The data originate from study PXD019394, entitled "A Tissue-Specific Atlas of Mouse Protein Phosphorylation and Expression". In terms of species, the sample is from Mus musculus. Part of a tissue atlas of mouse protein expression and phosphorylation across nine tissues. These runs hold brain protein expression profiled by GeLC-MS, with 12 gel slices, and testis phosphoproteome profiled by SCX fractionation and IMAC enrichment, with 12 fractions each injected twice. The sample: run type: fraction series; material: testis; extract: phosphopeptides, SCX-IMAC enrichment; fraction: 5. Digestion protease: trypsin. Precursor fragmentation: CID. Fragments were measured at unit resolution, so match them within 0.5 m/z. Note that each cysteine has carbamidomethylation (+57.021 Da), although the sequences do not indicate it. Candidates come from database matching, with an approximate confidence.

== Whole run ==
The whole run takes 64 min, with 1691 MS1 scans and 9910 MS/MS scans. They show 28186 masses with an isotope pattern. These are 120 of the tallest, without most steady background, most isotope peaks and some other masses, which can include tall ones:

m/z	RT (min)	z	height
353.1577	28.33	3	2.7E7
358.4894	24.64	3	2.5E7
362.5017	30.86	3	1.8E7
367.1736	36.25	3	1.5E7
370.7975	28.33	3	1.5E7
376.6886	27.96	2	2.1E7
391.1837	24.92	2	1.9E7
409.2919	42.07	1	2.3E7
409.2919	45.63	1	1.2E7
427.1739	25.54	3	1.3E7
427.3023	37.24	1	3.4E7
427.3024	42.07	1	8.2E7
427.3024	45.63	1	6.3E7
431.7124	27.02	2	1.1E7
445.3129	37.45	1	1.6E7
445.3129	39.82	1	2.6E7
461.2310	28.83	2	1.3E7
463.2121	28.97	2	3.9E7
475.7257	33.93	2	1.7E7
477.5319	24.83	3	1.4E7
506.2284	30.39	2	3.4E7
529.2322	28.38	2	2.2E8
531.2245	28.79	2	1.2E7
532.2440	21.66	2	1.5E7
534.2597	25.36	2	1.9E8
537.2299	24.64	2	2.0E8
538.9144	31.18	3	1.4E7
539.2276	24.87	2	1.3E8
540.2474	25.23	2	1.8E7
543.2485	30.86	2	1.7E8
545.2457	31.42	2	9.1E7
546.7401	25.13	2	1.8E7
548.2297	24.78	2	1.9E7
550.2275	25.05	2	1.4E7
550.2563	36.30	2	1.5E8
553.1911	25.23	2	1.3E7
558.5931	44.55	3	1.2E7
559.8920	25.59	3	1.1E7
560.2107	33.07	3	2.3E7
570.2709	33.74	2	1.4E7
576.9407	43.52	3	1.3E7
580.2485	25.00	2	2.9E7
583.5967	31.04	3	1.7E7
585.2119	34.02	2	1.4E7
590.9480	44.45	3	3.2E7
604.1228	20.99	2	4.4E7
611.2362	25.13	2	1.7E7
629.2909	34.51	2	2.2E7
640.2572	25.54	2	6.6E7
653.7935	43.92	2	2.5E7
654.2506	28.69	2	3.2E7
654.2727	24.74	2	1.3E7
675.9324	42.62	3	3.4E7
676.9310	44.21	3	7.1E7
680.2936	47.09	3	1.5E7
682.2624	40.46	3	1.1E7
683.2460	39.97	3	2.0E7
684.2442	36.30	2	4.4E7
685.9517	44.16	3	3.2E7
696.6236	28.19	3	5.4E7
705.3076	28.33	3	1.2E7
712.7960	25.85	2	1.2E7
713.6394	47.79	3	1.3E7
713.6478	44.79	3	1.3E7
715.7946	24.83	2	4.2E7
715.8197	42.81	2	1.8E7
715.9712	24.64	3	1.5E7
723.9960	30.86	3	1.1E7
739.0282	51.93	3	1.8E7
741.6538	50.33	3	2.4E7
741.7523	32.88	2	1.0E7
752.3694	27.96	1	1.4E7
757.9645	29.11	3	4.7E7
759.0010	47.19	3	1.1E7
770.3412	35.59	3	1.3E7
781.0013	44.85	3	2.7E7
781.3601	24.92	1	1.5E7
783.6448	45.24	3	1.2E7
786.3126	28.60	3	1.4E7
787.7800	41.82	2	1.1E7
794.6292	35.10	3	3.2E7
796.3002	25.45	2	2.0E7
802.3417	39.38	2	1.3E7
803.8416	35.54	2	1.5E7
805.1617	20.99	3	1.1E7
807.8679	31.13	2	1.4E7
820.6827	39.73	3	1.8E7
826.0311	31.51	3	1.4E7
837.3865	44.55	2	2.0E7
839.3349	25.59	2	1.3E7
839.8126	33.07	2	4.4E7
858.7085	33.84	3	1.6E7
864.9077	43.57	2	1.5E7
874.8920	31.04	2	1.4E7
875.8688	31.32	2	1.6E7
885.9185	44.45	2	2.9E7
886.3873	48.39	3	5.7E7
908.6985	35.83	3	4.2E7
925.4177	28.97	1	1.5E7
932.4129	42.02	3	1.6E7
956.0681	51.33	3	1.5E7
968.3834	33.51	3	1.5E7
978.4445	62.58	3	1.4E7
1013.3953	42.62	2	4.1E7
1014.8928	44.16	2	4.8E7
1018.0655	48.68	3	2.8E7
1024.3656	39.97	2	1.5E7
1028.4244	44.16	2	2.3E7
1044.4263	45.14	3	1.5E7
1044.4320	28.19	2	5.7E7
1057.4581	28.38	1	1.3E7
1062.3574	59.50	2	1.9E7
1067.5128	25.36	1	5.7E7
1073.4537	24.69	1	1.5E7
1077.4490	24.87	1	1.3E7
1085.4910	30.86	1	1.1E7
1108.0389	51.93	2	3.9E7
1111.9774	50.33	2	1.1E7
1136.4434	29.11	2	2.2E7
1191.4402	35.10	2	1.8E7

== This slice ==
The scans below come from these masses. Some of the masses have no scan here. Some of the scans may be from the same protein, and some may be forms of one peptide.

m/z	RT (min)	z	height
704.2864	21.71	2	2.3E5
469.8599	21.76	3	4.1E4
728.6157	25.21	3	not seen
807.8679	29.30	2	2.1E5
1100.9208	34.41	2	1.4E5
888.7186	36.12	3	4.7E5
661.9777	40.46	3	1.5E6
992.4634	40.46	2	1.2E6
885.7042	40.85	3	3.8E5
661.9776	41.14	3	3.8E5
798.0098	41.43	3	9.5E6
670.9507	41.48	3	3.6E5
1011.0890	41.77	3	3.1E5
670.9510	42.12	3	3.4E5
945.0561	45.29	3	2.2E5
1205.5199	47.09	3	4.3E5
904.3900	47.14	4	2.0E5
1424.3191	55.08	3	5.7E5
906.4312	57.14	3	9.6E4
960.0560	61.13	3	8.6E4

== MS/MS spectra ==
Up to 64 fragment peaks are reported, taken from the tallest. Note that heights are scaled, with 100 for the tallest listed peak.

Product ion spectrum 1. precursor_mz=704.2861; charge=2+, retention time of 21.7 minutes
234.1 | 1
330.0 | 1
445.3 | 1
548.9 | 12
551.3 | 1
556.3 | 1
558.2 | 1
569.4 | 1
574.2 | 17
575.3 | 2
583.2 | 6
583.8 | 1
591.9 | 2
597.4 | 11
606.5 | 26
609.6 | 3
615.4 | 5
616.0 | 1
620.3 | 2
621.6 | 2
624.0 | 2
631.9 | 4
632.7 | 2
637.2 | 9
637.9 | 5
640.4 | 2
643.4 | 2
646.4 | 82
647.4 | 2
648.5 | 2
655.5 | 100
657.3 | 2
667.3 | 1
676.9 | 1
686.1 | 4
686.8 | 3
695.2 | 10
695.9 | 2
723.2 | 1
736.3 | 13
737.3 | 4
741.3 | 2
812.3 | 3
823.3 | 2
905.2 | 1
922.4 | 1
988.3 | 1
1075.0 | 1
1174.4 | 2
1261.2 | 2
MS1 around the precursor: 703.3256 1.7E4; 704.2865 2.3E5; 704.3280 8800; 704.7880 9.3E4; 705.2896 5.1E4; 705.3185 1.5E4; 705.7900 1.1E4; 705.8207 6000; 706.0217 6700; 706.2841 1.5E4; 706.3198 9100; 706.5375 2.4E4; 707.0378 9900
Match: GSS(+79.97)RQAS(+79.97)PGSVSK
ID confidence: very likely, 85%
Alternatives: GS(+79.97)SRQAS(+79.97)PGSVSK (long shot, 10%)
Localization is not certain.
Protein: Insulin-like growth factor 2 mRNA-binding protein 3 (Igf2bp3, Q9CPN8)
Peak annotations for the leading candidate:
234.1 | 1 (?)
330.0 | 1 (?)
445.3 | 1 (?)
548.9 | 12 (y10(2+))
551.3 | 1 (?)
556.3 | 1 (?)
558.2 | 1 (?)
569.4 | 1 (?)
574.2 | 17 (y6)
575.3 | 2 (y6 M+1)
583.2 | 6 (y11-H3PO4(2+))
583.8 | 1 (?)
591.9 | 2 (?)
597.4 | 11 (?)
606.5 | 26 (?)
609.6 | 3 (?)
615.4 | 5 (?)
616.0 | 1 (?)
620.3 | 2 (?)
621.6 | 2 (?)
624.0 | 2 (?)
631.9 | 4 (?)
632.7 | 2 (?)
637.2 | 9 (?)
637.9 | 5 (?)
640.4 | 2 (?)
643.4 | 2 (y7-H3PO4)
646.4 | 82 (?)
647.4 | 2 (?)
648.5 | 2 (?)
655.5 | 100 (prec-H3PO4(2+))
657.3 | 2 (?)
667.3 | 1 (?)
676.9 | 1 (?)
686.1 | 4 (?)
686.8 | 3 (?)
695.2 | 10 (prec-H2O(2+))
695.9 | 2 (?)
723.2 | 1 (?)
736.3 | 13 (b7-H3PO4)
737.3 | 4 (b7-H3PO4 M+1)
741.3 | 2 (y7)
812.3 | 3 (y8)
823.3 | 2 (?)
905.2 | 1 (?)
922.4 | 1 (?)
988.3 | 1 (?)
1075.0 | 1 (?)
1174.4 | 2 (?)
1261.2 | 2 (?)

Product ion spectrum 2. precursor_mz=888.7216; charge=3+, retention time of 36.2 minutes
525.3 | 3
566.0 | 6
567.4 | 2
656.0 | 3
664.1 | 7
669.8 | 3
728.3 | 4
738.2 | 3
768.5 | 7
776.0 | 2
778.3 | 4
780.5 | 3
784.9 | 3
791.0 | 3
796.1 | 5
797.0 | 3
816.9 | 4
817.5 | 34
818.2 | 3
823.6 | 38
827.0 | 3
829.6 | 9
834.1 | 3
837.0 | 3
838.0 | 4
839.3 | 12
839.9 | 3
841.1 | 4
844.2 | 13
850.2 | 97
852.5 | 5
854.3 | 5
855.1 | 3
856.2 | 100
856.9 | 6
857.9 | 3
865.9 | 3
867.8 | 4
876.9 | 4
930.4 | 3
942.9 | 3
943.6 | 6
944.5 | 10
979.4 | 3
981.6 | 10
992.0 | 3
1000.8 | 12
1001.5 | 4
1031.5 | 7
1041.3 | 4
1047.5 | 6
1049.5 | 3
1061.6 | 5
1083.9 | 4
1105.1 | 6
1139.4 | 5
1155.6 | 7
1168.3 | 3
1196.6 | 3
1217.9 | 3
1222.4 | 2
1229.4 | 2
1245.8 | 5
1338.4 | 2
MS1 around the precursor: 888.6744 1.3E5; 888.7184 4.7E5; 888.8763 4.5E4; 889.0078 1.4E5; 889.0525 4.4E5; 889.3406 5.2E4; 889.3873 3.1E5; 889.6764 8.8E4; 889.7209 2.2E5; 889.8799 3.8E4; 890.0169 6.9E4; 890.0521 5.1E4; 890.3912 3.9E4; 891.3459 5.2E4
Match: AGLLTSCSS(+79.97)PRKS(+79.97)QGPVNPS(+79.97)PQR
ID confidence: toss-up, 60%
Alternatives: AGLLTSCS(+79.97)SPRKS(+79.97)QGPVNPS(+79.97)PQR (long shot, 25%); AGLLTSCS(+79.97)S(+79.97)PRKSQGPVNPS(+79.97)PQR (long shot, 5%)
Localization is not certain.
Protein: Breast cancer type 1 susceptibility protein homolog (Brca1, P48754)
Peak annotations for the leading candidate:
525.3 | 3 (b6-H2O)
566.0 | 6 (?)
567.4 | 2 (?)
656.0 | 3 (?)
664.1 | 7 (?)
669.8 | 3 (?)
728.3 | 4 (?)
738.2 | 3 (?)
768.5 | 7 (b14-H3PO4(2+))
776.0 | 2 (?)
778.3 | 4 (y6)
780.5 | 3 (?)
784.9 | 3 (?)
791.0 | 3 (?)
796.1 | 5 (?)
797.0 | 3 (?)
816.9 | 4 (?)
817.5 | 34 (b14(2+))
818.2 | 3 (?)
823.6 | 38 (?)
827.0 | 3 (?)
829.6 | 9 (?)
834.1 | 3 (?)
837.0 | 3 (?)
838.0 | 4 (?)
839.3 | 12 (?)
839.9 | 3 (?)
841.1 | 4 (?)
844.2 | 13 (?)
850.2 | 97 (?)
852.5 | 5 (?)
854.3 | 5 (y14(2+))
855.1 | 3 (?)
856.2 | 100 (prec-H3PO4(3+))
856.9 | 6 (?)
857.9 | 3 (?)
865.9 | 3 (?)
867.8 | 4 (?)
876.9 | 4 (?)
930.4 | 3 (?)
942.9 | 3 (?)
943.6 | 6 (?)
944.5 | 10 (?)
979.4 | 3 (?)
981.6 | 10 (y16(2+))
992.0 | 3 (?)
1000.8 | 12 (b19-H3PO4(2+) or b18(2+))
1001.5 | 4 (?)
1031.5 | 7 (y9)
1041.3 | 4 (?)
1047.5 | 6 (?)
1049.5 | 3 (?)
1061.6 | 5 (?)
1083.9 | 4 (b20-H3PO4(2+))
1105.1 | 6 (y18(2+))
1139.4 | 5 (?)
1155.6 | 7 (y19(2+))
1168.3 | 3 (?)
1196.6 | 3 (b22-H3PO4(2+))
1217.9 | 3 (?)
1222.4 | 2 (?)
1229.4 | 2 (?)
1245.8 | 5 (?)
1338.4 | 2 (?)

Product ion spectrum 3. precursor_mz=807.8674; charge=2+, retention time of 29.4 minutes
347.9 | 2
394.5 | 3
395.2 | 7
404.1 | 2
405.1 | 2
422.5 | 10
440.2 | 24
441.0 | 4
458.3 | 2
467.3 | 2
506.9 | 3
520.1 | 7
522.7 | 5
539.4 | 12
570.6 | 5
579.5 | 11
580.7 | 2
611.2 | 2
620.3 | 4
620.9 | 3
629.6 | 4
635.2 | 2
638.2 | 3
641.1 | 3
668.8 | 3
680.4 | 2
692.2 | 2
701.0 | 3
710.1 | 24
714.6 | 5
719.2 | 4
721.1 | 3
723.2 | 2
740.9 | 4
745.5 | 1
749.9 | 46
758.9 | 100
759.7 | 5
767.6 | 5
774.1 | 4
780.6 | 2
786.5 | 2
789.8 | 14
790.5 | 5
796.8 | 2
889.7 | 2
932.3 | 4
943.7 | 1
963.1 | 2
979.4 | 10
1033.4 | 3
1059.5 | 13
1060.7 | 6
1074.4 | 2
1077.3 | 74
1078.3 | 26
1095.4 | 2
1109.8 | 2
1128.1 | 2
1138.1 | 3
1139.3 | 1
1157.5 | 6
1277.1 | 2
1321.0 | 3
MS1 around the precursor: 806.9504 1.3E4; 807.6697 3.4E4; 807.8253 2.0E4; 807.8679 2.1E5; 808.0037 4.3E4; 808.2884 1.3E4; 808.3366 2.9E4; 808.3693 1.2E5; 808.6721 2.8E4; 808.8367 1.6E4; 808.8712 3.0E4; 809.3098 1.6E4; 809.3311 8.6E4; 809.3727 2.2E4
Match: VGS(+79.97)LTPPSS(+79.97)PKTQR
ID confidence: long shot, 25%
Alternatives: VGSLTPPS(+79.97)S(+79.97)PKTQR (long shot, 20%); VGSLT(+79.97)PPSS(+79.97)PKTQR (long shot, 15%); VGSLTPPSS(+79.97)PKT(+79.97)QR (long shot, 15%)
Localization is not certain.
Protein: AP2-associated protein kinase 1 (Aak1, Q3UHJ0), if the peptide is right
Peak annotations for the leading candidate:
347.9 | 2 (?)
394.5 | 3 (?)
395.2 | 7 (?)
404.1 | 2 (y3)
405.1 | 2 (?)
422.5 | 10 (?)
440.2 | 24 (b5-H3PO4)
441.0 | 4 (b5-H3PO4 M+1)
458.3 | 2 (?)
467.3 | 2 (?)
506.9 | 3 (?)
520.1 | 7 (?)
522.7 | 5 (?)
539.4 | 12 (y9(2+))
570.6 | 5 (?)
579.5 | 11 (?)
580.7 | 2 (?)
611.2 | 2 (?)
620.3 | 4 (?)
620.9 | 3 (?)
629.6 | 4 (y5)
635.2 | 2 (?)
638.2 | 3 (?)
641.1 | 3 (?)
668.8 | 3 (?)
680.4 | 2 (?)
692.2 | 2 (?)
701.0 | 3 (?)
710.1 | 24 (?)
714.6 | 5 (?)
719.2 | 4 (?)
721.1 | 3 (?)
723.2 | 2 (?)
740.9 | 4 (?)
745.5 | 1 (?)
749.9 | 46 (?)
758.9 | 100 (prec-H3PO4(2+))
759.7 | 5 (?)
767.6 | 5 (?)
774.1 | 4 (?)
780.6 | 2 (?)
786.5 | 2 (?)
789.8 | 14 (?)
790.5 | 5 (?)
796.8 | 2 (?)
889.7 | 2 (?)
932.3 | 4 (?)
943.7 | 1 (?)
963.1 | 2 (?)
979.4 | 10 (y9-H3PO4)
1033.4 | 3 (?)
1059.5 | 13 (y9-H2O)
1060.7 | 6 (?)
1074.4 | 2 (?)
1077.3 | 74 (y9)
1078.3 | 26 (y9 M+1)
1095.4 | 2 (?)
1109.8 | 2 (?)
1128.1 | 2 (?)
1138.1 | 3 (?)
1139.3 | 1 (?)
1157.5 | 6 (?)
1277.1 | 2 (?)
1321.0 | 3 (?)

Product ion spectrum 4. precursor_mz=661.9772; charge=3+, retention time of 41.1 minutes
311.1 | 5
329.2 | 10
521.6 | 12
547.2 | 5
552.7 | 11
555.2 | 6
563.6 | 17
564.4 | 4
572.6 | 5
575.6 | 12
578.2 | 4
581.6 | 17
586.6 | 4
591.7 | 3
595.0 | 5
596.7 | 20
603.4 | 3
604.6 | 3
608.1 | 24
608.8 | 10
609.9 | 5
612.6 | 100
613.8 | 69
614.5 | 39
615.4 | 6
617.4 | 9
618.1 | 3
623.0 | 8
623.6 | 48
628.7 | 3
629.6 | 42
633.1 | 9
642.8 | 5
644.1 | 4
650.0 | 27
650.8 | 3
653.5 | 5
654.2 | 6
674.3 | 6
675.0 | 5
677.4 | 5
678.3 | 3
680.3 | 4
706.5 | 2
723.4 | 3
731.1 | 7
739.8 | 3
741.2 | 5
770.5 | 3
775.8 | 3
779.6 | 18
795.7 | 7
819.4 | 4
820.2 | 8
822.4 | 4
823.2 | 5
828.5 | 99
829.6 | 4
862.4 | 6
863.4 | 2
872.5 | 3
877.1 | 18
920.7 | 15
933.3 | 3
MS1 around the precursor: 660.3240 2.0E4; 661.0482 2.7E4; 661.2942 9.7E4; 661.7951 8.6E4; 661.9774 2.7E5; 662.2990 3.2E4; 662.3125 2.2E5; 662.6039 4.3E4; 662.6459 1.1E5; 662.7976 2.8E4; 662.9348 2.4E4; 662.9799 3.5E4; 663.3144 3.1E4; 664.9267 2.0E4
Match: SGPSPLSS(+79.97)PNGKLTVAS(+79.97)PK
ID confidence: likely, 75%
Alternatives: SGPSPLS(+79.97)SPNGKLTVAS(+79.97)PK (long shot, 25%)
Localization is not certain.
Protein: Ankyrin repeat domain-containing protein 17 (Ankrd17, Q99NH0)
Peak annotations for the leading candidate:
311.1 | 5 (?)
329.2 | 10 (b4)
521.6 | 12 (b6-H2O)
547.2 | 5 (?)
552.7 | 11 (?)
555.2 | 6 (?)
563.6 | 17 (y5-H2O)
564.4 | 4 (?)
572.6 | 5 (?)
575.6 | 12 (?)
578.2 | 4 (?)
581.6 | 17 (y5)
586.6 | 4 (?)
591.7 | 3 (?)
595.0 | 5 (?)
596.7 | 20 (y11(2+))
603.4 | 3 (?)
604.6 | 3 (?)
608.1 | 24 (?)
608.8 | 10 (?)
609.9 | 5 (?)
612.6 | 100 (?)
613.8 | 69 (?)
614.5 | 39 (y17(3+))
615.4 | 6 (?)
617.4 | 9 (?)
618.1 | 3 (?)
623.0 | 8 (?)
623.6 | 48 (?)
628.7 | 3 (?)
629.6 | 42 (prec-H3PO4(3+))
633.1 | 9 (?)
642.8 | 5 (?)
644.1 | 4 (?)
650.0 | 27 (?)
650.8 | 3 (?)
653.5 | 5 (b14-H3PO4(2+))
654.2 | 6 (?)
674.3 | 6 (?)
675.0 | 5 (?)
677.4 | 5 (?)
678.3 | 3 (?)
680.3 | 4 (?)
706.5 | 2 (?)
723.4 | 3 (?)
731.1 | 7 (?)
739.8 | 3 (?)
741.2 | 5 (?)
770.5 | 3 (?)
775.8 | 3 (?)
779.6 | 18 (?)
795.7 | 7 (y7)
819.4 | 4 (?)
820.2 | 8 (?)
822.4 | 4 (b17-H3PO4(2+))
823.2 | 5 (?)
828.5 | 99 (y15(2+))
829.6 | 4 (?)
862.4 | 6 (?)
863.4 | 2 (?)
872.5 | 3 (?)
877.1 | 18 (?)
920.7 | 15 (y17(2+))
933.3 | 3 (?)

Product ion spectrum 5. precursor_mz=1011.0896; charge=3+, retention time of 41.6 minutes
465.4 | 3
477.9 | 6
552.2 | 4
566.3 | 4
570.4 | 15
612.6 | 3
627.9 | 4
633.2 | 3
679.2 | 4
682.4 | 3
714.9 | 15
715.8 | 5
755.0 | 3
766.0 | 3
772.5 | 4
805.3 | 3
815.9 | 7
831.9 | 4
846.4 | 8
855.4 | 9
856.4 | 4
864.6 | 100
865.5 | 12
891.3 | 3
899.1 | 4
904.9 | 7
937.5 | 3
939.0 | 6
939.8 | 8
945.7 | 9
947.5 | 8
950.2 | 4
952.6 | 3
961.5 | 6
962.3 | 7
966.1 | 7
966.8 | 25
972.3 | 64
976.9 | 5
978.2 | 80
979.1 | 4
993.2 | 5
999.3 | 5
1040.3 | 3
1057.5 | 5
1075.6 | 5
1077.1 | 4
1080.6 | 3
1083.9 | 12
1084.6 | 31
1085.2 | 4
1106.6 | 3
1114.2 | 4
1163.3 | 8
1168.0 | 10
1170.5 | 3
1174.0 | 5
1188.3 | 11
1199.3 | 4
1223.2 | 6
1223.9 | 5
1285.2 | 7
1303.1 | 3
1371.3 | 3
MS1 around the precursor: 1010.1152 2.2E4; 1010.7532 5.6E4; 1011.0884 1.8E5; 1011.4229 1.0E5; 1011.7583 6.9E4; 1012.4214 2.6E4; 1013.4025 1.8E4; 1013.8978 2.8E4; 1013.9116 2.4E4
Match: QS(+79.97)SGEQS(+79.97)PDGGLPSDSSDGQGERPLNLR picked at isotope +1
ID confidence: long shot, 35%
Alternatives: QSS(+79.97)GEQS(+79.97)PDGGLPSDSSDGQGERPLNLR picked at isotope +1 (long shot, 35%); QS(+79.97)SGEQ(+0.98)S(+79.97)PDGGLPSDSSDGQGERPLNLR (long shot, 10%)
Protein: NGFI-A-binding protein 1 (Nab1, Q61122)
Peak annotations for the leading candidate:
465.4 | 3 (?)
477.9 | 6 (?)
552.2 | 4 (?)
566.3 | 4 (?)
570.4 | 15 (y10(2+))
612.6 | 3 (?)
627.9 | 4 (?)
633.2 | 3 (?)
679.2 | 4 (b6-H2O)
682.4 | 3 (?)
714.9 | 15 (y13(2+))
715.8 | 5 (?)
755.0 | 3 (?)
766.0 | 3 (?)
772.5 | 4 (y14(2+))
805.3 | 3 (?)
815.9 | 7 (?)
831.9 | 4 (?)
846.4 | 8 (?)
855.4 | 9 (y16-H2O(2+))
856.4 | 4 (?)
864.6 | 100 (y16(2+) or y24(3+))
865.5 | 12 (?)
891.3 | 3 (?)
899.1 | 4 (?)
904.9 | 7 (?)
937.5 | 3 (?)
939.0 | 6 (?)
939.8 | 8 (?)
945.7 | 9 (?)
947.5 | 8 (?)
950.2 | 4 (?)
952.6 | 3 (?)
961.5 | 6 (?)
962.3 | 7 (?)
966.1 | 7 (?)
966.8 | 25 (?)
972.3 | 64 (?)
976.9 | 5 (?)
978.2 | 80 (?)
979.1 | 4 (?)
993.2 | 5 (?)
999.3 | 5 (?)
1040.3 | 3 (?)
1057.5 | 5 (?)
1075.6 | 5 (?)
1077.1 | 4 (?)
1080.6 | 3 (?)
1083.9 | 12 (y21(2+))
1084.6 | 31 (?)
1085.2 | 4 (?)
1106.6 | 3 (?)
1114.2 | 4 (?)
1163.3 | 8 (?)
1168.0 | 10 (?)
1170.5 | 3 (?)
1174.0 | 5 (?)
1188.3 | 11 (?)
1199.3 | 4 (?)
1223.2 | 6 (?)
1223.9 | 5 (?)
1285.2 | 7 (?)
1303.1 | 3 (?)
1371.3 | 3 (?)

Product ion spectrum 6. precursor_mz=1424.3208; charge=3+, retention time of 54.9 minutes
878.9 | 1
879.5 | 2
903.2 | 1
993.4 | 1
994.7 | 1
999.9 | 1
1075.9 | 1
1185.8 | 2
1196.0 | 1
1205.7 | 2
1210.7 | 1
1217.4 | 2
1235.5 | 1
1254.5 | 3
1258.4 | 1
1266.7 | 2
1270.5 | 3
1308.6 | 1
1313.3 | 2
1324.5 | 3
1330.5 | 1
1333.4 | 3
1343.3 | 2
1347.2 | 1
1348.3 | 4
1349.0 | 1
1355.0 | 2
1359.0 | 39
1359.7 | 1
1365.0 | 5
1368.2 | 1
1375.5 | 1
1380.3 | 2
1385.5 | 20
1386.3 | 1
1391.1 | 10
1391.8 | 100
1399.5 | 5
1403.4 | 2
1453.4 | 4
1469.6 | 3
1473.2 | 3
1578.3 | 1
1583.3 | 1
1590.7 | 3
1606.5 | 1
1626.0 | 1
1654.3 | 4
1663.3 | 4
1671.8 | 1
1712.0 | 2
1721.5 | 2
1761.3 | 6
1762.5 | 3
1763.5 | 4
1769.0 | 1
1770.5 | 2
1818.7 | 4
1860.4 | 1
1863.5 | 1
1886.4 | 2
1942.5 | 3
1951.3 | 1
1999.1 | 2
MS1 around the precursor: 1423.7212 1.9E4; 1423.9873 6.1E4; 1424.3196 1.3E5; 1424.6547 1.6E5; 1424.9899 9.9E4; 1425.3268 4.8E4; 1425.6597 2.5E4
Match: AFEDTADDAGELIEERPPFPAATAPLAQPERGS(+79.97)LGS(+79.97)LDR picked at isotope +1
ID confidence: long shot, 35%
Alternatives: AFEDTADDAGELIEERPPFPAAT(+79.97)APLAQPERGSLGS(+79.97)LDR picked at isotope +1 (long shot, 30%); AFEDTADDAGELIEERPPFPAAT(+79.97)APLAQPERGS(+79.97)LGSLDR picked at isotope +1 (long shot, 20%)
Localization is not certain.
Protein: Splicing regulator ARVCF (Arvcf, P98203)
Peak annotations for the leading candidate:
878.9 | 1 (?)
879.5 | 2 (?)
903.2 | 1 (?)
993.4 | 1 (?)
994.7 | 1 (?)
999.9 | 1 (?)
1075.9 | 1 (?)
1185.8 | 2 (?)
1196.0 | 1 (?)
1205.7 | 2 (?)
1210.7 | 1 (?)
1217.4 | 2 (?)
1235.5 | 1 (?)
1254.5 | 3 (y23(2+))
1258.4 | 1 (?)
1266.7 | 2 (?)
1270.5 | 3 (?)
1308.6 | 1 (?)
1313.3 | 2 (?)
1324.5 | 3 (?)
1330.5 | 1 (?)
1333.4 | 3 (b38-H3PO4(3+))
1343.3 | 2 (?)
1347.2 | 1 (?)
1348.3 | 4 (y25-H3PO4(2+))
1349.0 | 1 (?)
1355.0 | 2 (?)
1359.0 | 39 (?)
1359.7 | 1 (?)
1365.0 | 5 (?)
1368.2 | 1 (?)
1375.5 | 1 (?)
1380.3 | 2 (?)
1385.5 | 20 (?)
1386.3 | 1 (?)
1391.1 | 10 (?)
1391.8 | 100 (prec-H3PO4(3+))
1399.5 | 5 (?)
1403.4 | 2 (?)
1453.4 | 4 (?)
1469.6 | 3 (y27-H3PO4(2+))
1473.2 | 3 (?)
1578.3 | 1 (?)
1583.3 | 1 (?)
1590.7 | 3 (y29-H3PO4(2+))
1606.5 | 1 (?)
1626.0 | 1 (?)
1654.3 | 4 (?)
1663.3 | 4 (?)
1671.8 | 1 (?)
1712.0 | 2 (y32-H3PO4(2+))
1721.5 | 2 (?)
1761.3 | 6 (y32(2+))
1762.5 | 3 (?)
1763.5 | 4 (?)
1769.0 | 1 (?)
1770.5 | 2 (?)
1818.7 | 4 (y33(2+))
1860.4 | 1 (?)
1863.5 | 1 (?)
1886.4 | 2 (?)
1942.5 | 3 (?)
1951.3 | 1 (?)
1999.1 | 2 (?)

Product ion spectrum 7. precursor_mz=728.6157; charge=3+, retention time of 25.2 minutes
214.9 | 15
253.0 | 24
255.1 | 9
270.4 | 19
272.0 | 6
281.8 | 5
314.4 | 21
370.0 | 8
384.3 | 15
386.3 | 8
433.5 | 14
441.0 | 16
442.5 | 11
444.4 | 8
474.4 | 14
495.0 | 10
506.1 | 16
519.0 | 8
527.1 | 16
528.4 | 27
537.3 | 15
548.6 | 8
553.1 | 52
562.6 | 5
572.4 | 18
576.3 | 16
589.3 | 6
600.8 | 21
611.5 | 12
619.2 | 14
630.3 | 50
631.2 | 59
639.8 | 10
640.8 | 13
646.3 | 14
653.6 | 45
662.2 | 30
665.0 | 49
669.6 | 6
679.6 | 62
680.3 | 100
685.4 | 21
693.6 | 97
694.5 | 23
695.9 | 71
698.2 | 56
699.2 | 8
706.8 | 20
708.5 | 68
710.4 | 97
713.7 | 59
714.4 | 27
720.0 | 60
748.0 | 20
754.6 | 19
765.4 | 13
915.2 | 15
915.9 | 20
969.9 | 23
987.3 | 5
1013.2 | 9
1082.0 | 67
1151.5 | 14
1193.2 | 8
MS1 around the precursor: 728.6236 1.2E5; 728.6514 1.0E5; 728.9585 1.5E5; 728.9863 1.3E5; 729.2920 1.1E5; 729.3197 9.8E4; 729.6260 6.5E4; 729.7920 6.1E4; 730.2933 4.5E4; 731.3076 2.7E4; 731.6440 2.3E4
Match: no peptide assigned

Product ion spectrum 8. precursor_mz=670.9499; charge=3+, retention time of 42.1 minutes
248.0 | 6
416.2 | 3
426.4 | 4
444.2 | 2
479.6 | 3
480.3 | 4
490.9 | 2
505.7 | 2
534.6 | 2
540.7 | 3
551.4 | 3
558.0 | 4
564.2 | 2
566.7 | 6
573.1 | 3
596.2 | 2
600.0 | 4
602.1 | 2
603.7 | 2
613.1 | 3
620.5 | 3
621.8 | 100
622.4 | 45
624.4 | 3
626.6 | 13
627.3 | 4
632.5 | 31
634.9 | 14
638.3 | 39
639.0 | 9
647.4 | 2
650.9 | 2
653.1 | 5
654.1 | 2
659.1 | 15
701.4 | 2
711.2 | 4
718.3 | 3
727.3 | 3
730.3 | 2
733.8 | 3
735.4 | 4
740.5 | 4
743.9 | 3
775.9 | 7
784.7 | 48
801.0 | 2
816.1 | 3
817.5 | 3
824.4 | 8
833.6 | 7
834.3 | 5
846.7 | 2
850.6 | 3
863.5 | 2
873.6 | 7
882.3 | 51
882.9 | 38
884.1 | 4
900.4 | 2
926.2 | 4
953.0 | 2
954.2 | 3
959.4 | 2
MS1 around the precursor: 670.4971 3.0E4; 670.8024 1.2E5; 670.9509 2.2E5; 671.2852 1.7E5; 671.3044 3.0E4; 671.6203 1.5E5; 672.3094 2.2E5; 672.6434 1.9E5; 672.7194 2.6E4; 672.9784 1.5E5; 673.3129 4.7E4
Match: CSPVPGLSSS(+79.97)PSGS(+79.97)PLHGK
ID confidence: toss-up, 55%
Alternatives: CSPVPGLSS(+79.97)SPSGS(+79.97)PLHGK (long shot, 20%); CSPVPGLS(+79.97)SSPSGS(+79.97)PLHGK (long shot, 20%)
Localization is not certain.
Protein: BCAS3 microtubule associated cell migration factor (Bcas3, Q8CCN5)
Peak annotations for the leading candidate:
248.0 | 6 (b2)
416.2 | 3 (?)
426.4 | 4 (?)
444.2 | 2 (b4)
479.6 | 3 (?)
480.3 | 4 (y9(2+))
490.9 | 2 (?)
505.7 | 2 (?)
534.6 | 2 (?)
540.7 | 3 (?)
551.4 | 3 (y5)
558.0 | 4 (?)
564.2 | 2 (?)
566.7 | 6 (?)
573.1 | 3 (?)
596.2 | 2 (?)
600.0 | 4 (?)
602.1 | 2 (?)
603.7 | 2 (?)
613.1 | 3 (?)
620.5 | 3 (?)
621.8 | 100 (?)
622.4 | 45 (?)
624.4 | 3 (?)
626.6 | 13 (?)
627.3 | 4 (?)
632.5 | 31 (?)
634.9 | 14 (?)
638.3 | 39 (prec-H3PO4(3+))
639.0 | 9 (?)
647.4 | 2 (?)
650.9 | 2 (y12(2+))
653.1 | 5 (?)
654.1 | 2 (?)
659.1 | 15 (?)
701.4 | 2 (?)
711.2 | 4 (?)
718.3 | 3 (y6)
727.3 | 3 (?)
730.3 | 2 (?)
733.8 | 3 (?)
735.4 | 4 (y15-H3PO4(2+))
740.5 | 4 (?)
743.9 | 3 (?)
775.9 | 7 (?)
784.7 | 48 (y15(2+))
801.0 | 2 (?)
816.1 | 3 (?)
817.5 | 3 (?)
824.4 | 8 (?)
833.6 | 7 (?)
834.3 | 5 (?)
846.7 | 2 (?)
850.6 | 3 (?)
863.5 | 2 (?)
873.6 | 7 (?)
882.3 | 51 (y17(2+))
882.9 | 38 (?)
884.1 | 4 (?)
900.4 | 2 (?)
926.2 | 4 (?)
953.0 | 2 (?)
954.2 | 3 (?)
959.4 | 2 (?)

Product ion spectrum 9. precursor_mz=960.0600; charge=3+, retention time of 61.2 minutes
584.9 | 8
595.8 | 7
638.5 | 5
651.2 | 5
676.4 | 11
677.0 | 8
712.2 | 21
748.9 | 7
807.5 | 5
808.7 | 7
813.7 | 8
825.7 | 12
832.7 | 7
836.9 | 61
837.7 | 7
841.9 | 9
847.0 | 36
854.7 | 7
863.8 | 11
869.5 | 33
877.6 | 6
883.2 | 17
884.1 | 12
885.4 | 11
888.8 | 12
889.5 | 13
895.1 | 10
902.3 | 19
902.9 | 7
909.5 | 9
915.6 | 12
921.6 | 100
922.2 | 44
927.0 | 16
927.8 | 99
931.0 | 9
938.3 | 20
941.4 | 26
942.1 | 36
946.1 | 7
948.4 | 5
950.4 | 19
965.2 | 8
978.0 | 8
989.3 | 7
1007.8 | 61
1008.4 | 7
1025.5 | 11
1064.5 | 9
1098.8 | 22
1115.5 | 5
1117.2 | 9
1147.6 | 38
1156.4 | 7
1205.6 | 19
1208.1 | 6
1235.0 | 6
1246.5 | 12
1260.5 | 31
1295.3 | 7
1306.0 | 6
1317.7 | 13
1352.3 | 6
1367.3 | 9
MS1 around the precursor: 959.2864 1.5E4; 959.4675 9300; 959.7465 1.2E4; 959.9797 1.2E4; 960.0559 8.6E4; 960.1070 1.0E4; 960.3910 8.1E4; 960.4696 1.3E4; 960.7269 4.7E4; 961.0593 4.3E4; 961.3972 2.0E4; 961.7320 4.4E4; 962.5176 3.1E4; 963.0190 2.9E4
Match: S(+79.97)SSQDS(+79.97)LDESMEAYWTELENIKR
ID confidence: long shot, 25%
Alternatives: SSS(+79.97)QDS(+79.97)LDESMEAYWTELENIKR (long shot, 15%); SS(+79.97)SQDS(+79.97)LDESMEAYWTELENIKR (long shot, 15%); S(+79.97)SS(+79.97)QDSLDESMEAYWTELENIKR (long shot, 15%)
Localization is not certain.
Protein: Rho GTPase-activating protein 18 (Arhgap18, Q8K0Q5), if the peptide is right
Peak annotations for the leading candidate:
584.9 | 8 (?)
595.8 | 7 (?)
638.5 | 5 (?)
651.2 | 5 (?)
676.4 | 11 (y10(2+))
677.0 | 8 (?)
712.2 | 21 (y11(2+))
748.9 | 7 (?)
807.5 | 5 (?)
808.7 | 7 (?)
813.7 | 8 (?)
825.7 | 12 (?)
832.7 | 7 (?)
836.9 | 61 (b14-H2O(2+))
837.7 | 7 (?)
841.9 | 9 (y13(2+))
847.0 | 36 (?)
854.7 | 7 (?)
863.8 | 11 (?)
869.5 | 33 (?)
877.6 | 6 (?)
883.2 | 17 (?)
884.1 | 12 (?)
885.4 | 11 (y14(2+))
888.8 | 12 (?)
889.5 | 13 (?)
895.1 | 10 (?)
902.3 | 19 (?)
902.9 | 7 (?)
909.5 | 9 (?)
915.6 | 12 (?)
921.6 | 100 (?)
922.2 | 44 (?)
927.0 | 16 (?)
927.8 | 99 (prec-H3PO4(3+))
931.0 | 9 (?)
938.3 | 20 (?)
941.4 | 26 (?)
942.1 | 36 (?)
946.1 | 7 (?)
948.4 | 5 (?)
950.4 | 19 (y15(2+))
965.2 | 8 (?)
978.0 | 8 (?)
989.3 | 7 (b16(2+))
1007.8 | 61 (y16(2+))
1008.4 | 7 (?)
1025.5 | 11 (?)
1064.5 | 9 (y17(2+))
1098.8 | 22 (?)
1115.5 | 5 (?)
1117.2 | 9 (?)
1147.6 | 38 (y18(2+))
1156.4 | 7 (y19-H3PO4(2+))
1205.6 | 19 (?)
1208.1 | 6 (?)
1235.0 | 6 (?)
1246.5 | 12 (?)
1260.5 | 31 (?)
1295.3 | 7 (?)
1306.0 | 6 (?)
1317.7 | 13 (?)
1352.3 | 6 (?)
1367.3 | 9 (?)

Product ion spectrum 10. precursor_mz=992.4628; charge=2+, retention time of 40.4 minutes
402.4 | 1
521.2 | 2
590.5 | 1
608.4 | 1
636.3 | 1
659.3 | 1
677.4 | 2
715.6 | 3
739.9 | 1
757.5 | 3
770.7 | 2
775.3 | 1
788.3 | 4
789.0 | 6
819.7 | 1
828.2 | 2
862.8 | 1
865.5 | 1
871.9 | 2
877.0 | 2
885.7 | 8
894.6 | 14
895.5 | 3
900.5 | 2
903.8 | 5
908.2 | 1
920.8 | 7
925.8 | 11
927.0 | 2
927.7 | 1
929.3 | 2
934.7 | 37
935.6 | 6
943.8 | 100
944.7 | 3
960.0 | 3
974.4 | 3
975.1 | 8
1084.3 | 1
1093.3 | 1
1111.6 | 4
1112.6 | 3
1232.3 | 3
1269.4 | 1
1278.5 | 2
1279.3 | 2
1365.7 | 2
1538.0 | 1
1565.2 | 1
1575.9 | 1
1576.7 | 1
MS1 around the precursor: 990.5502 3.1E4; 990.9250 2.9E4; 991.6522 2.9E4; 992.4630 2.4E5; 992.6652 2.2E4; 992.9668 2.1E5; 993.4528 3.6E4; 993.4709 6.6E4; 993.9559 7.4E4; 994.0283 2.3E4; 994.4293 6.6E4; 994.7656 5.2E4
Match: SGPS(+79.97)PLSS(+79.97)PNGKLTVASPK
ID confidence: very likely, 90%
Alternatives: S(+79.97)GPSPLSS(+79.97)PNGKLTVASPK (long shot, 5%)
Localization is not certain.
Protein: Ankyrin repeat domain-containing protein 17 (Ankrd17, Q99NH0)
Peak annotations for the leading candidate:
402.4 | 1 (?)
521.2 | 2 (b6-H3PO4)
590.5 | 1 (?)
608.4 | 1 (b7-H3PO4)
636.3 | 1 (?)
659.3 | 1 (?)
677.4 | 2 (?)
715.6 | 3 (y7)
739.9 | 1 (?)
757.5 | 3 (?)
770.7 | 2 (?)
775.3 | 1 (b8-H3PO4)
788.3 | 4 (y15(2+))
789.0 | 6 (?)
819.7 | 1 (?)
828.2 | 2 (?)
862.8 | 1 (?)
865.5 | 1 (?)
871.9 | 2 (?)
877.0 | 2 (?)
885.7 | 8 (?)
894.6 | 14 (?)
895.5 | 3 (?)
900.5 | 2 (?)
903.8 | 5 (?)
908.2 | 1 (?)
920.8 | 7 (y17(2+))
925.8 | 11 (?)
927.0 | 2 (?)
927.7 | 1 (?)
929.3 | 2 (?)
934.7 | 37 (?)
935.6 | 6 (?)
943.8 | 100 (prec-H3PO4(2+))
944.7 | 3 (?)
960.0 | 3 (?)
974.4 | 3 (?)
975.1 | 8 (?)
1084.3 | 1 (?)
1093.3 | 1 (?)
1111.6 | 4 (y11)
1112.6 | 3 (y11 M+1)
1232.3 | 3 (?)
1269.4 | 1 (?)
1278.5 | 2 (y12)
1279.3 | 2 (y12 M+1)
1365.7 | 2 (y13)
1538.0 | 1 (?)
1565.2 | 1 (?)
1575.9 | 1 (?)
1576.7 | 1 (?)

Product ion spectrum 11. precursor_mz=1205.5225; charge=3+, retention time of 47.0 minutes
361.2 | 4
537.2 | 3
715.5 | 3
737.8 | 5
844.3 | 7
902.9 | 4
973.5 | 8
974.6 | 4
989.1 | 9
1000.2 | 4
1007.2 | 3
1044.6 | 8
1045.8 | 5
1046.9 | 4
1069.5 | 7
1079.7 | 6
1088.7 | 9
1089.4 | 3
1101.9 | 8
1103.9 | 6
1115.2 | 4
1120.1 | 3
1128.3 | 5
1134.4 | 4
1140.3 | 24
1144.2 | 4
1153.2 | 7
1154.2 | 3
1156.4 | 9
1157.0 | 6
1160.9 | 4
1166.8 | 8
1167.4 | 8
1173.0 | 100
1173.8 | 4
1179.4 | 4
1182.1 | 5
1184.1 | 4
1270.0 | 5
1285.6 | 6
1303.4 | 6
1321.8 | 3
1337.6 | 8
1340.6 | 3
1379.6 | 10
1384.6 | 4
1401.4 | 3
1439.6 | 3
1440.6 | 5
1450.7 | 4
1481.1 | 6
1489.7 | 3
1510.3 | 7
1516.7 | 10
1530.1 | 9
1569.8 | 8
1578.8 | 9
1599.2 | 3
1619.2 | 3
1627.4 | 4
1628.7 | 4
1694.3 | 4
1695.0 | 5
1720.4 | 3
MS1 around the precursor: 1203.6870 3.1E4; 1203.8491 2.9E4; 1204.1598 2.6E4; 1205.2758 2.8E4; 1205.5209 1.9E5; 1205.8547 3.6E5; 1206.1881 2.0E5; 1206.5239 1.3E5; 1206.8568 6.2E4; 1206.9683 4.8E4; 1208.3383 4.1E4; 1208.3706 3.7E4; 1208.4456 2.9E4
Match: VDGPDVALKDSDQVAQS(+79.97)DGEES(+79.97)PAAEEQLLGER
ID confidence: very likely, 95%
Protein: Protein transport protein Sec31A (Sec31a, Q3UPL0)
Peak annotations:
361.2 | 4 (y3)
537.2 | 3 (?)
715.5 | 3 (y6)
737.8 | 5 (?)
844.3 | 7 (y7)
902.9 | 4 (?)
973.5 | 8 (y8)
974.6 | 4 (y8 M+1)
989.1 | 9 (y17(2+))
1000.2 | 4 (?)
1007.2 | 3 (?)
1044.6 | 8 (y9 or y28(3+))
1045.8 | 5 (?)
1046.9 | 4 (?)
1069.5 | 7 (?)
1079.7 | 6 (?)
1088.7 | 9 (y19(2+))
1089.4 | 3 (?)
1101.9 | 8 (?)
1103.9 | 6 (?)
1115.2 | 4 (?)
1120.1 | 3 (?)
1128.3 | 5 (?)
1134.4 | 4 (?)
1140.3 | 24 (?)
1144.2 | 4 (?)
1153.2 | 7 (?)
1154.2 | 3 (?)
1156.4 | 9 (?)
1157.0 | 6 (?)
1160.9 | 4 (?)
1166.8 | 8 (?)
1167.4 | 8 (?)
1173.0 | 100 (prec-H3PO4(3+))
1173.8 | 4 (?)
1179.4 | 4 (?)
1182.1 | 5 (?)
1184.1 | 4 (?)
1270.0 | 5 (?)
1285.6 | 6 (?)
1303.4 | 6 (?)
1321.8 | 3 (?)
1337.6 | 8 (?)
1340.6 | 3 (b13)
1379.6 | 10 (y12)
1384.6 | 4 (?)
1401.4 | 3 (b27-H3PO4(2+))
1439.6 | 3 (b14)
1440.6 | 5 (?)
1450.7 | 4 (b27(2+))
1481.1 | 6 (y26(2+))
1489.7 | 3 (?)
1510.3 | 7 (?)
1516.7 | 10 (y27(2+))
1530.1 | 9 (?)
1569.8 | 8 (?)
1578.8 | 9 (b30-H3PO4(2+))
1599.2 | 3 (?)
1619.2 | 3 (?)
1627.4 | 4 (?)
1628.7 | 4 (?)
1694.3 | 4 (?)
1695.0 | 5 (?)
1720.4 | 3 (?)

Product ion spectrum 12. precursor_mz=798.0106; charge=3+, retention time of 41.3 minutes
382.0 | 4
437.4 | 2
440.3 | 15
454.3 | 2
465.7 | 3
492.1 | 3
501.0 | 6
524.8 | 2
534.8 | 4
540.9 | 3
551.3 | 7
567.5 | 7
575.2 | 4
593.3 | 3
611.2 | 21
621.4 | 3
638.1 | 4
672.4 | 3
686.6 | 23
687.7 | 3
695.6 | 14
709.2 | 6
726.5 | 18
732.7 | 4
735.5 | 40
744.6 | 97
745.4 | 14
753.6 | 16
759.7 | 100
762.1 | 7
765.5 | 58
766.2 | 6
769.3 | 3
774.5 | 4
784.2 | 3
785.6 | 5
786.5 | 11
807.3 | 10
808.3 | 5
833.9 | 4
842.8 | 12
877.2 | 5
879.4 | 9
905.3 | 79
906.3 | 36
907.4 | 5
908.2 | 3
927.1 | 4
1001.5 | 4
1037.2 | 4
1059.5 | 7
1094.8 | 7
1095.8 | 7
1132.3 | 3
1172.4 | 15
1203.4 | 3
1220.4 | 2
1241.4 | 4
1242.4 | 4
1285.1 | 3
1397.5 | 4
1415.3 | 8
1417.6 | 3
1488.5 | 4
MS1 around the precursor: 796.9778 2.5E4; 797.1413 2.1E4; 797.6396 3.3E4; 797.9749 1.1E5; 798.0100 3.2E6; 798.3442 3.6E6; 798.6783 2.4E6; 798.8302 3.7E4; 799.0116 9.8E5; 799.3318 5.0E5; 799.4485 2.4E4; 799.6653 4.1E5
Match: (-17.03)-QGGRCS(+79.97)PVPGLSSS(+79.97)PSGSPLHGK
ID confidence: likely, 65%
Alternatives: (-17.03)-QGGRCS(+79.97)PVPGLSS(+79.97)SPSGSPLHGK (long shot, 15%); (-17.03)-QGGRCS(+79.97)PVPGLS(+79.97)SSPSGSPLHGK (long shot, 15%)
Localization is not certain.
Protein: BCAS3 microtubule associated cell migration factor (Bcas3, Q8CCN5)
Peak annotations for the leading candidate:
382.0 | 4 (?)
437.4 | 2 (?)
440.3 | 15 (y9(2+))
454.3 | 2 (y4)
465.7 | 3 (?)
492.1 | 3 (?)
501.0 | 6 (?)
524.8 | 2 (?)
534.8 | 4 (?)
540.9 | 3 (?)
551.3 | 7 (y5)
567.5 | 7 (y11(2+))
575.2 | 4 (?)
593.3 | 3 (?)
611.2 | 21 (b6-H3PO4 or y12(2+))
621.4 | 3 (?)
638.1 | 4 (?)
672.4 | 3 (?)
686.6 | 23 (?)
687.7 | 3 (?)
695.6 | 14 (?)
709.2 | 6 (b6)
726.5 | 18 (?)
732.7 | 4 (?)
735.5 | 40 (y15-H2O(2+))
744.6 | 97 (y15(2+))
745.4 | 14 (?)
753.6 | 16 (?)
759.7 | 100 (?)
762.1 | 7 (?)
765.5 | 58 (prec-H3PO4(3+))
766.2 | 6 (?)
769.3 | 3 (?)
774.5 | 4 (?)
784.2 | 3 (?)
785.6 | 5 (?)
786.5 | 11 (?)
807.3 | 10 (b8-H3PO4)
808.3 | 5 (b8-H3PO4 M+1)
833.9 | 4 (?)
842.8 | 12 (y17(2+))
877.2 | 5 (?)
879.4 | 9 (y9)
905.3 | 79 (b8)
906.3 | 36 (b8 M+1)
907.4 | 5 (?)
908.2 | 3 (?)
927.1 | 4 (?)
1001.5 | 4 (?)
1037.2 | 4 (?)
1059.5 | 7 (b10)
1094.8 | 7 (?)
1095.8 | 7 (?)
1132.3 | 3 (?)
1172.4 | 15 (b11)
1203.4 | 3 (?)
1220.4 | 2 (y12)
1241.4 | 4 (?)
1242.4 | 4 (?)
1285.1 | 3 (?)
1397.5 | 4 (?)
1415.3 | 8 (?)
1417.6 | 3 (?)
1488.5 | 4 (?)

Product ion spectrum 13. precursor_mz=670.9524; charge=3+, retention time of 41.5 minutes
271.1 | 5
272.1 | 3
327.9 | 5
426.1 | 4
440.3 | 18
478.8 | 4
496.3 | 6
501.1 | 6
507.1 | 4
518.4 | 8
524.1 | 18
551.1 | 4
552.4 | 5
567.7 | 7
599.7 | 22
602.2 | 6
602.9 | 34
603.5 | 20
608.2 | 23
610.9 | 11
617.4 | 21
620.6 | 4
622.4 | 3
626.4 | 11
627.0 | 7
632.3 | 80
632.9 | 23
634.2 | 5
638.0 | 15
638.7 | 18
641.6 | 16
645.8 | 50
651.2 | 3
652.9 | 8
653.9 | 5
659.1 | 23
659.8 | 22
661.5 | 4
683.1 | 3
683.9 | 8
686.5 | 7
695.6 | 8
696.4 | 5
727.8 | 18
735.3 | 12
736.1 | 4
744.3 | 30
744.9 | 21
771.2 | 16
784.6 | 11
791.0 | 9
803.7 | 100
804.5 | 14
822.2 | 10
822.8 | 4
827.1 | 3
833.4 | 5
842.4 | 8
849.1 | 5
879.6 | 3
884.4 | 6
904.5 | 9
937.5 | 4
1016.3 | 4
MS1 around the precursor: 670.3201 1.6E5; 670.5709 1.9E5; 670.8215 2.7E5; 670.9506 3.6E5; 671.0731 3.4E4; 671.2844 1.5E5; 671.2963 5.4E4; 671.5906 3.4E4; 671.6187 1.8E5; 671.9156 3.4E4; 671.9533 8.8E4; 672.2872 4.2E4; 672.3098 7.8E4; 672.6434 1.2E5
Match: CS(+79.97)PVPGLSSS(+79.97)PSGSPLHGK
ID confidence: likely, 65%
Alternatives: CS(+79.97)PVPGLSS(+79.97)SPSGSPLHGK (long shot, 25%); CS(+79.97)PVPGLS(+79.97)SSPSGSPLHGK (long shot, 5%)
Localization is not certain.
Protein: BCAS3 microtubule associated cell migration factor (Bcas3, Q8CCN5)
Peak annotations for the leading candidate:
271.1 | 5 (?)
272.1 | 3 (?)
327.9 | 5 (b2)
426.1 | 4 (b4-H3PO4)
440.3 | 18 (y9(2+))
478.8 | 4 (?)
496.3 | 6 (?)
501.1 | 6 (?)
507.1 | 4 (?)
518.4 | 8 (?)
524.1 | 18 (b4)
551.1 | 4 (?)
552.4 | 5 (?)
567.7 | 7 (?)
599.7 | 22 (?)
602.2 | 6 (?)
602.9 | 34 (?)
603.5 | 20 (?)
608.2 | 23 (?)
610.9 | 11 (y12(2+))
617.4 | 21 (?)
620.6 | 4 (?)
622.4 | 3 (?)
626.4 | 11 (?)
627.0 | 7 (?)
632.3 | 80 (?)
632.9 | 23 (?)
634.2 | 5 (?)
638.0 | 15 (?)
638.7 | 18 (?)
641.6 | 16 (?)
645.8 | 50 (?)
651.2 | 3 (?)
652.9 | 8 (?)
653.9 | 5 (?)
659.1 | 23 (?)
659.8 | 22 (?)
661.5 | 4 (?)
683.1 | 3 (?)
683.9 | 8 (?)
686.5 | 7 (?)
695.6 | 8 (?)
696.4 | 5 (?)
727.8 | 18 (?)
735.3 | 12 (?)
736.1 | 4 (?)
744.3 | 30 (y15(2+))
744.9 | 21 (?)
771.2 | 16 (?)
784.6 | 11 (?)
791.0 | 9 (?)
803.7 | 100 (?)
804.5 | 14 (?)
822.2 | 10 (?)
822.8 | 4 (?)
827.1 | 3 (?)
833.4 | 5 (?)
842.4 | 8 (y17(2+))
849.1 | 5 (?)
879.6 | 3 (y9)
884.4 | 6 (?)
904.5 | 9 (b17(2+))
937.5 | 4 (?)
1016.3 | 4 (?)

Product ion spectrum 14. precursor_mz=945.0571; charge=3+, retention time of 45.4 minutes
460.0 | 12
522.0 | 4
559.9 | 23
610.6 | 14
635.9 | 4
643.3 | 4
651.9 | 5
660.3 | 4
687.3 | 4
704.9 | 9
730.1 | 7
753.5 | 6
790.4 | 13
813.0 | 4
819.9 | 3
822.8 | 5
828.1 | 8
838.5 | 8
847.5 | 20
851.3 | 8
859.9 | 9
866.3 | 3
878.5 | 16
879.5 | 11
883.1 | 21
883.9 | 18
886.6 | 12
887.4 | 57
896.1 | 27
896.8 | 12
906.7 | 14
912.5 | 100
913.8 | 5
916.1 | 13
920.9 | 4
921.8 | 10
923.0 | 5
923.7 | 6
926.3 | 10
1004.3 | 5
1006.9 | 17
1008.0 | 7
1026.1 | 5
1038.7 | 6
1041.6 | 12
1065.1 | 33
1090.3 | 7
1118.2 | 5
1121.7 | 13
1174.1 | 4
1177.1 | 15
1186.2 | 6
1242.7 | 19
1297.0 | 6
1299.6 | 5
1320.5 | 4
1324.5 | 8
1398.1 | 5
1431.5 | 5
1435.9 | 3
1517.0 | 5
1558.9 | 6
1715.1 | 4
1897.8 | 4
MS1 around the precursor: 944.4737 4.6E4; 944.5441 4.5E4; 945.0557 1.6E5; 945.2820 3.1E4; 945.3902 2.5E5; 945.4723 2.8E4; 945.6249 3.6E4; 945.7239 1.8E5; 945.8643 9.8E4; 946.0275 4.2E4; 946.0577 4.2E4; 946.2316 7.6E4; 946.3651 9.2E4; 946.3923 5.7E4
Match: SVYIELDS(+79.97)DSS(+79.97)EETVTKPGDCSVR
ID confidence: toss-up, 40%
Alternatives: SVYIELDS(+79.97)DSSEET(+79.97)VTKPGDCSVR (long shot, 15%); SVYIELDSDS(+79.97)S(+79.97)EETVTKPGDCSVR (long shot, 15%); SVYIELDS(+79.97)DSSEETVT(+79.97)KPGDCSVR (long shot, 10%)
Localization is not certain.
Protein: Breast cancer type 1 susceptibility protein homolog (Brca1, P48754), if the peptide is right
Peak annotations for the leading candidate:
460.0 | 12 (y8(2+))
522.0 | 4 (?)
559.9 | 23 (y10(2+))
610.6 | 14 (y11(2+) or y16-H2O(3+))
635.9 | 4 (?)
643.3 | 4 (?)
651.9 | 5 (?)
660.3 | 4 (?)
687.3 | 4 (b6-H2O)
704.9 | 9 (?)
730.1 | 7 (?)
753.5 | 6 (?)
790.4 | 13 (y7)
813.0 | 4 (?)
819.9 | 3 (?)
822.8 | 5 (?)
828.1 | 8 (?)
838.5 | 8 (?)
847.5 | 20 (?)
851.3 | 8 (?)
859.9 | 9 (?)
866.3 | 3 (y15(2+))
878.5 | 16 (?)
879.5 | 11 (?)
883.1 | 21 (y22(3+))
883.9 | 18 (?)
886.6 | 12 (?)
887.4 | 57 (?)
896.1 | 27 (?)
896.8 | 12 (?)
906.7 | 14 (?)
912.5 | 100 (prec-H3PO4(3+))
913.8 | 5 (?)
916.1 | 13 (y23(3+))
920.9 | 4 (?)
921.8 | 10 (?)
923.0 | 5 (?)
923.7 | 6 (?)
926.3 | 10 (?)
1004.3 | 5 (?)
1006.9 | 17 (?)
1008.0 | 7 (?)
1026.1 | 5 (?)
1038.7 | 6 (?)
1041.6 | 12 (?)
1065.1 | 33 (y18(2+))
1090.3 | 7 (?)
1118.2 | 5 (?)
1121.7 | 13 (y19(2+))
1174.1 | 4 (?)
1177.1 | 15 (y20-H2O(2+))
1186.2 | 6 (y20(2+))
1242.7 | 19 (y21(2+))
1297.0 | 6 (?)
1299.6 | 5 (?)
1320.5 | 4 (?)
1324.5 | 8 (y22(2+) or y23-H3PO4(2+))
1398.1 | 5 (?)
1431.5 | 5 (?)
1435.9 | 3 (?)
1517.0 | 5 (?)
1558.9 | 6 (?)
1715.1 | 4 (?)
1897.8 | 4 (b16-H2O)

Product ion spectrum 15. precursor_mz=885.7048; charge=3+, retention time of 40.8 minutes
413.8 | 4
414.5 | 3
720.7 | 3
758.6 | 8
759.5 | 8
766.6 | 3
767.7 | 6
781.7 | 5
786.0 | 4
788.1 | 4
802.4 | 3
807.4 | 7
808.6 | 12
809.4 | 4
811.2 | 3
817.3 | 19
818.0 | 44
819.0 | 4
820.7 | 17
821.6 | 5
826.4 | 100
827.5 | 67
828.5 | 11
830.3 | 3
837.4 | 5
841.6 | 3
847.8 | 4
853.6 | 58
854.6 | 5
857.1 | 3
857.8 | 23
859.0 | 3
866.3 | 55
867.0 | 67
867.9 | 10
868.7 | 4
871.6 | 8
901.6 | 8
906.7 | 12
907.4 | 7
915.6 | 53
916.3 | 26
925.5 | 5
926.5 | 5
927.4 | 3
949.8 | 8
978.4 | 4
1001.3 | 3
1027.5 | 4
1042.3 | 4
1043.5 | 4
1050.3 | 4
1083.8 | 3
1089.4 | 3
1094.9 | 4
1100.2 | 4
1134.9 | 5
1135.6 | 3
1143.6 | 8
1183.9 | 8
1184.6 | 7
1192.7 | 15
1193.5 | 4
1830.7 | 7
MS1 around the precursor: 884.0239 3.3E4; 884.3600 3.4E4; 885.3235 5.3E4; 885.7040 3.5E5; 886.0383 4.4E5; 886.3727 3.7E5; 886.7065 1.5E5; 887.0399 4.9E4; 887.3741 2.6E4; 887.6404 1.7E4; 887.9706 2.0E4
Match: DSEAAERGPEGS(+79.97)S(+79.97)PEAVPGDATIPR
ID confidence: likely, 75%
Alternatives: DS(+79.97)EAAERGPEGSS(+79.97)PEAVPGDATIPR (long shot, 10%)
Localization is not certain.
Protein: Polyamine-modulated factor 1 (Pmf1, Q9CPV5)
Peak annotations for the leading candidate:
413.8 | 4 (y8(2+))
414.5 | 3 (?)
720.7 | 3 (?)
758.6 | 8 (y15-H3PO4(2+))
759.5 | 8 (?)
766.6 | 3 (?)
767.7 | 6 (?)
781.7 | 5 (?)
786.0 | 4 (?)
788.1 | 4 (?)
802.4 | 3 (?)
807.4 | 7 (y15(2+))
808.6 | 12 (?)
809.4 | 4 (?)
811.2 | 3 (?)
817.3 | 19 (b16-H3PO4(2+))
818.0 | 44 (?)
819.0 | 4 (?)
820.7 | 17 (?)
821.6 | 5 (?)
826.4 | 100 (y8)
827.5 | 67 (y8 M+1)
828.5 | 11 (?)
830.3 | 3 (b15(2+))
837.4 | 5 (?)
841.6 | 3 (?)
847.8 | 4 (?)
853.6 | 58 (?)
854.6 | 5 (?)
857.1 | 3 (?)
857.8 | 23 (b16-NH3(2+))
859.0 | 3 (?)
866.3 | 55 (?)
867.0 | 67 (?)
867.9 | 10 (?)
868.7 | 4 (?)
871.6 | 8 (y17-H3PO4(2+))
901.6 | 8 (?)
906.7 | 12 (b17-H2O(2+) or b17-NH3(2+))
907.4 | 7 (?)
915.6 | 53 (b17(2+))
916.3 | 26 (?)
925.5 | 5 (y9)
926.5 | 5 (?)
927.4 | 3 (?)
949.8 | 8 (?)
978.4 | 4 (?)
1001.3 | 3 (b20-H3PO4(2+))
1027.5 | 4 (?)
1042.3 | 4 (?)
1043.5 | 4 (?)
1050.3 | 4 (?)
1083.8 | 3 (?)
1089.4 | 3 (?)
1094.9 | 4 (?)
1100.2 | 4 (?)
1134.9 | 5 (?)
1135.6 | 3 (?)
1143.6 | 8 (b23-H3PO4(2+))
1183.9 | 8 (b23-NH3(2+) or b23-H2O(2+))
1184.6 | 7 (?)
1192.7 | 15 (b23(2+))
1193.5 | 4 (?)
1830.7 | 7 (?)

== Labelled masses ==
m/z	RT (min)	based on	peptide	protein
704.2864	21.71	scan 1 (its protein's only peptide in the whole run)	GSS(+79.97)RQAS(+79.97)PGSVSK (site uncertain)	Igf2bp3 (rests on one peptide)
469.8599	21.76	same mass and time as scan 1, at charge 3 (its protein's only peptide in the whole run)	GSS(+79.97)RQAS(+79.97)PGSVSK (site uncertain)	Igf2bp3 (rests on one peptide)
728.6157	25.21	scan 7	unlabelled	-
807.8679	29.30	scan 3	VGS(+79.97)LTPPSS(+79.97)PKTQR (only a guess)	Aak1, if the peptide is right
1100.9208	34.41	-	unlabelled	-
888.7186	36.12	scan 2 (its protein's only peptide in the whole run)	AGLLTSCSS(+79.97)PRKS(+79.97)QGPVNPS(+79.97)PQR (site uncertain)	Brca1 (rests on one peptide)
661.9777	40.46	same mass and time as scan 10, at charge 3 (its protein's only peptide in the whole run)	SGPS(+79.97)PLSS(+79.97)PNGKLTVASPK (site uncertain)	Ankrd17 (rests on one peptide)
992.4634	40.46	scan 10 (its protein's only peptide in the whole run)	SGPS(+79.97)PLSS(+79.97)PNGKLTVASPK (site uncertain)	Ankrd17 (rests on one peptide)
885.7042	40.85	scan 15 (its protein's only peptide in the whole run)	DSEAAERGPEGS(+79.97)S(+79.97)PEAVPGDATIPR (site uncertain)	Pmf1 (rests on one peptide)
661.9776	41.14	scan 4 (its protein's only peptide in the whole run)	SGPSPLSS(+79.97)PNGKLTVAS(+79.97)PK (site uncertain)	Ankrd17 (rests on one peptide)
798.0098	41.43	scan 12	(-17.03)-QGGRCS(+79.97)PVPGLSSS(+79.97)PSGSPLHGK (site uncertain)	Bcas3
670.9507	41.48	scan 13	CS(+79.97)PVPGLSSS(+79.97)PSGSPLHGK (site uncertain)	Bcas3
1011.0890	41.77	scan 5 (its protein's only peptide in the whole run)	QS(+79.97)SGEQS(+79.97)PDGGLPSDSSDGQGERPLNLR picked at isotope +1 (modification uncertain)	Nab1 (rests on one peptide)
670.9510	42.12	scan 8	CSPVPGLSSS(+79.97)PSGS(+79.97)PLHGK (site uncertain)	Bcas3
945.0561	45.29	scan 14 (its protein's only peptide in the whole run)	SVYIELDS(+79.97)DSS(+79.97)EETVTKPGDCSVR (only a guess)	Brca1, if the peptide is right (rests on one peptide)
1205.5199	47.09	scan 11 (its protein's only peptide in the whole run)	VDGPDVALKDSDQVAQS(+79.97)DGEES(+79.97)PAAEEQLLGER	Sec31a (rests on one peptide)
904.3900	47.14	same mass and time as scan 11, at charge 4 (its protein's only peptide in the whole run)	VDGPDVALKDSDQVAQS(+79.97)DGEES(+79.97)PAAEEQLLGER	Sec31a (rests on one peptide)
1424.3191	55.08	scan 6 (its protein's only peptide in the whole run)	AFEDTADDAGELIEERPPFPAATAPLAQPERGS(+79.97)LGS(+79.97)LDR picked at isotope +1 (site uncertain)	Arvcf (rests on one peptide)
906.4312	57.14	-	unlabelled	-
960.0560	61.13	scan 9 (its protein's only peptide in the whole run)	S(+79.97)SSQDS(+79.97)LDESMEAYWTELENIKR (only a guess)	Arhgap18, if the peptide is right (rests on one peptide)

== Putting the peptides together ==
- Scans 8, 12 and 13: 2 peptides of BCAS3 microtubule associated cell migration factor (Bcas3, Q8CCN5). These scans cover residues 475-497 of its 928 residues.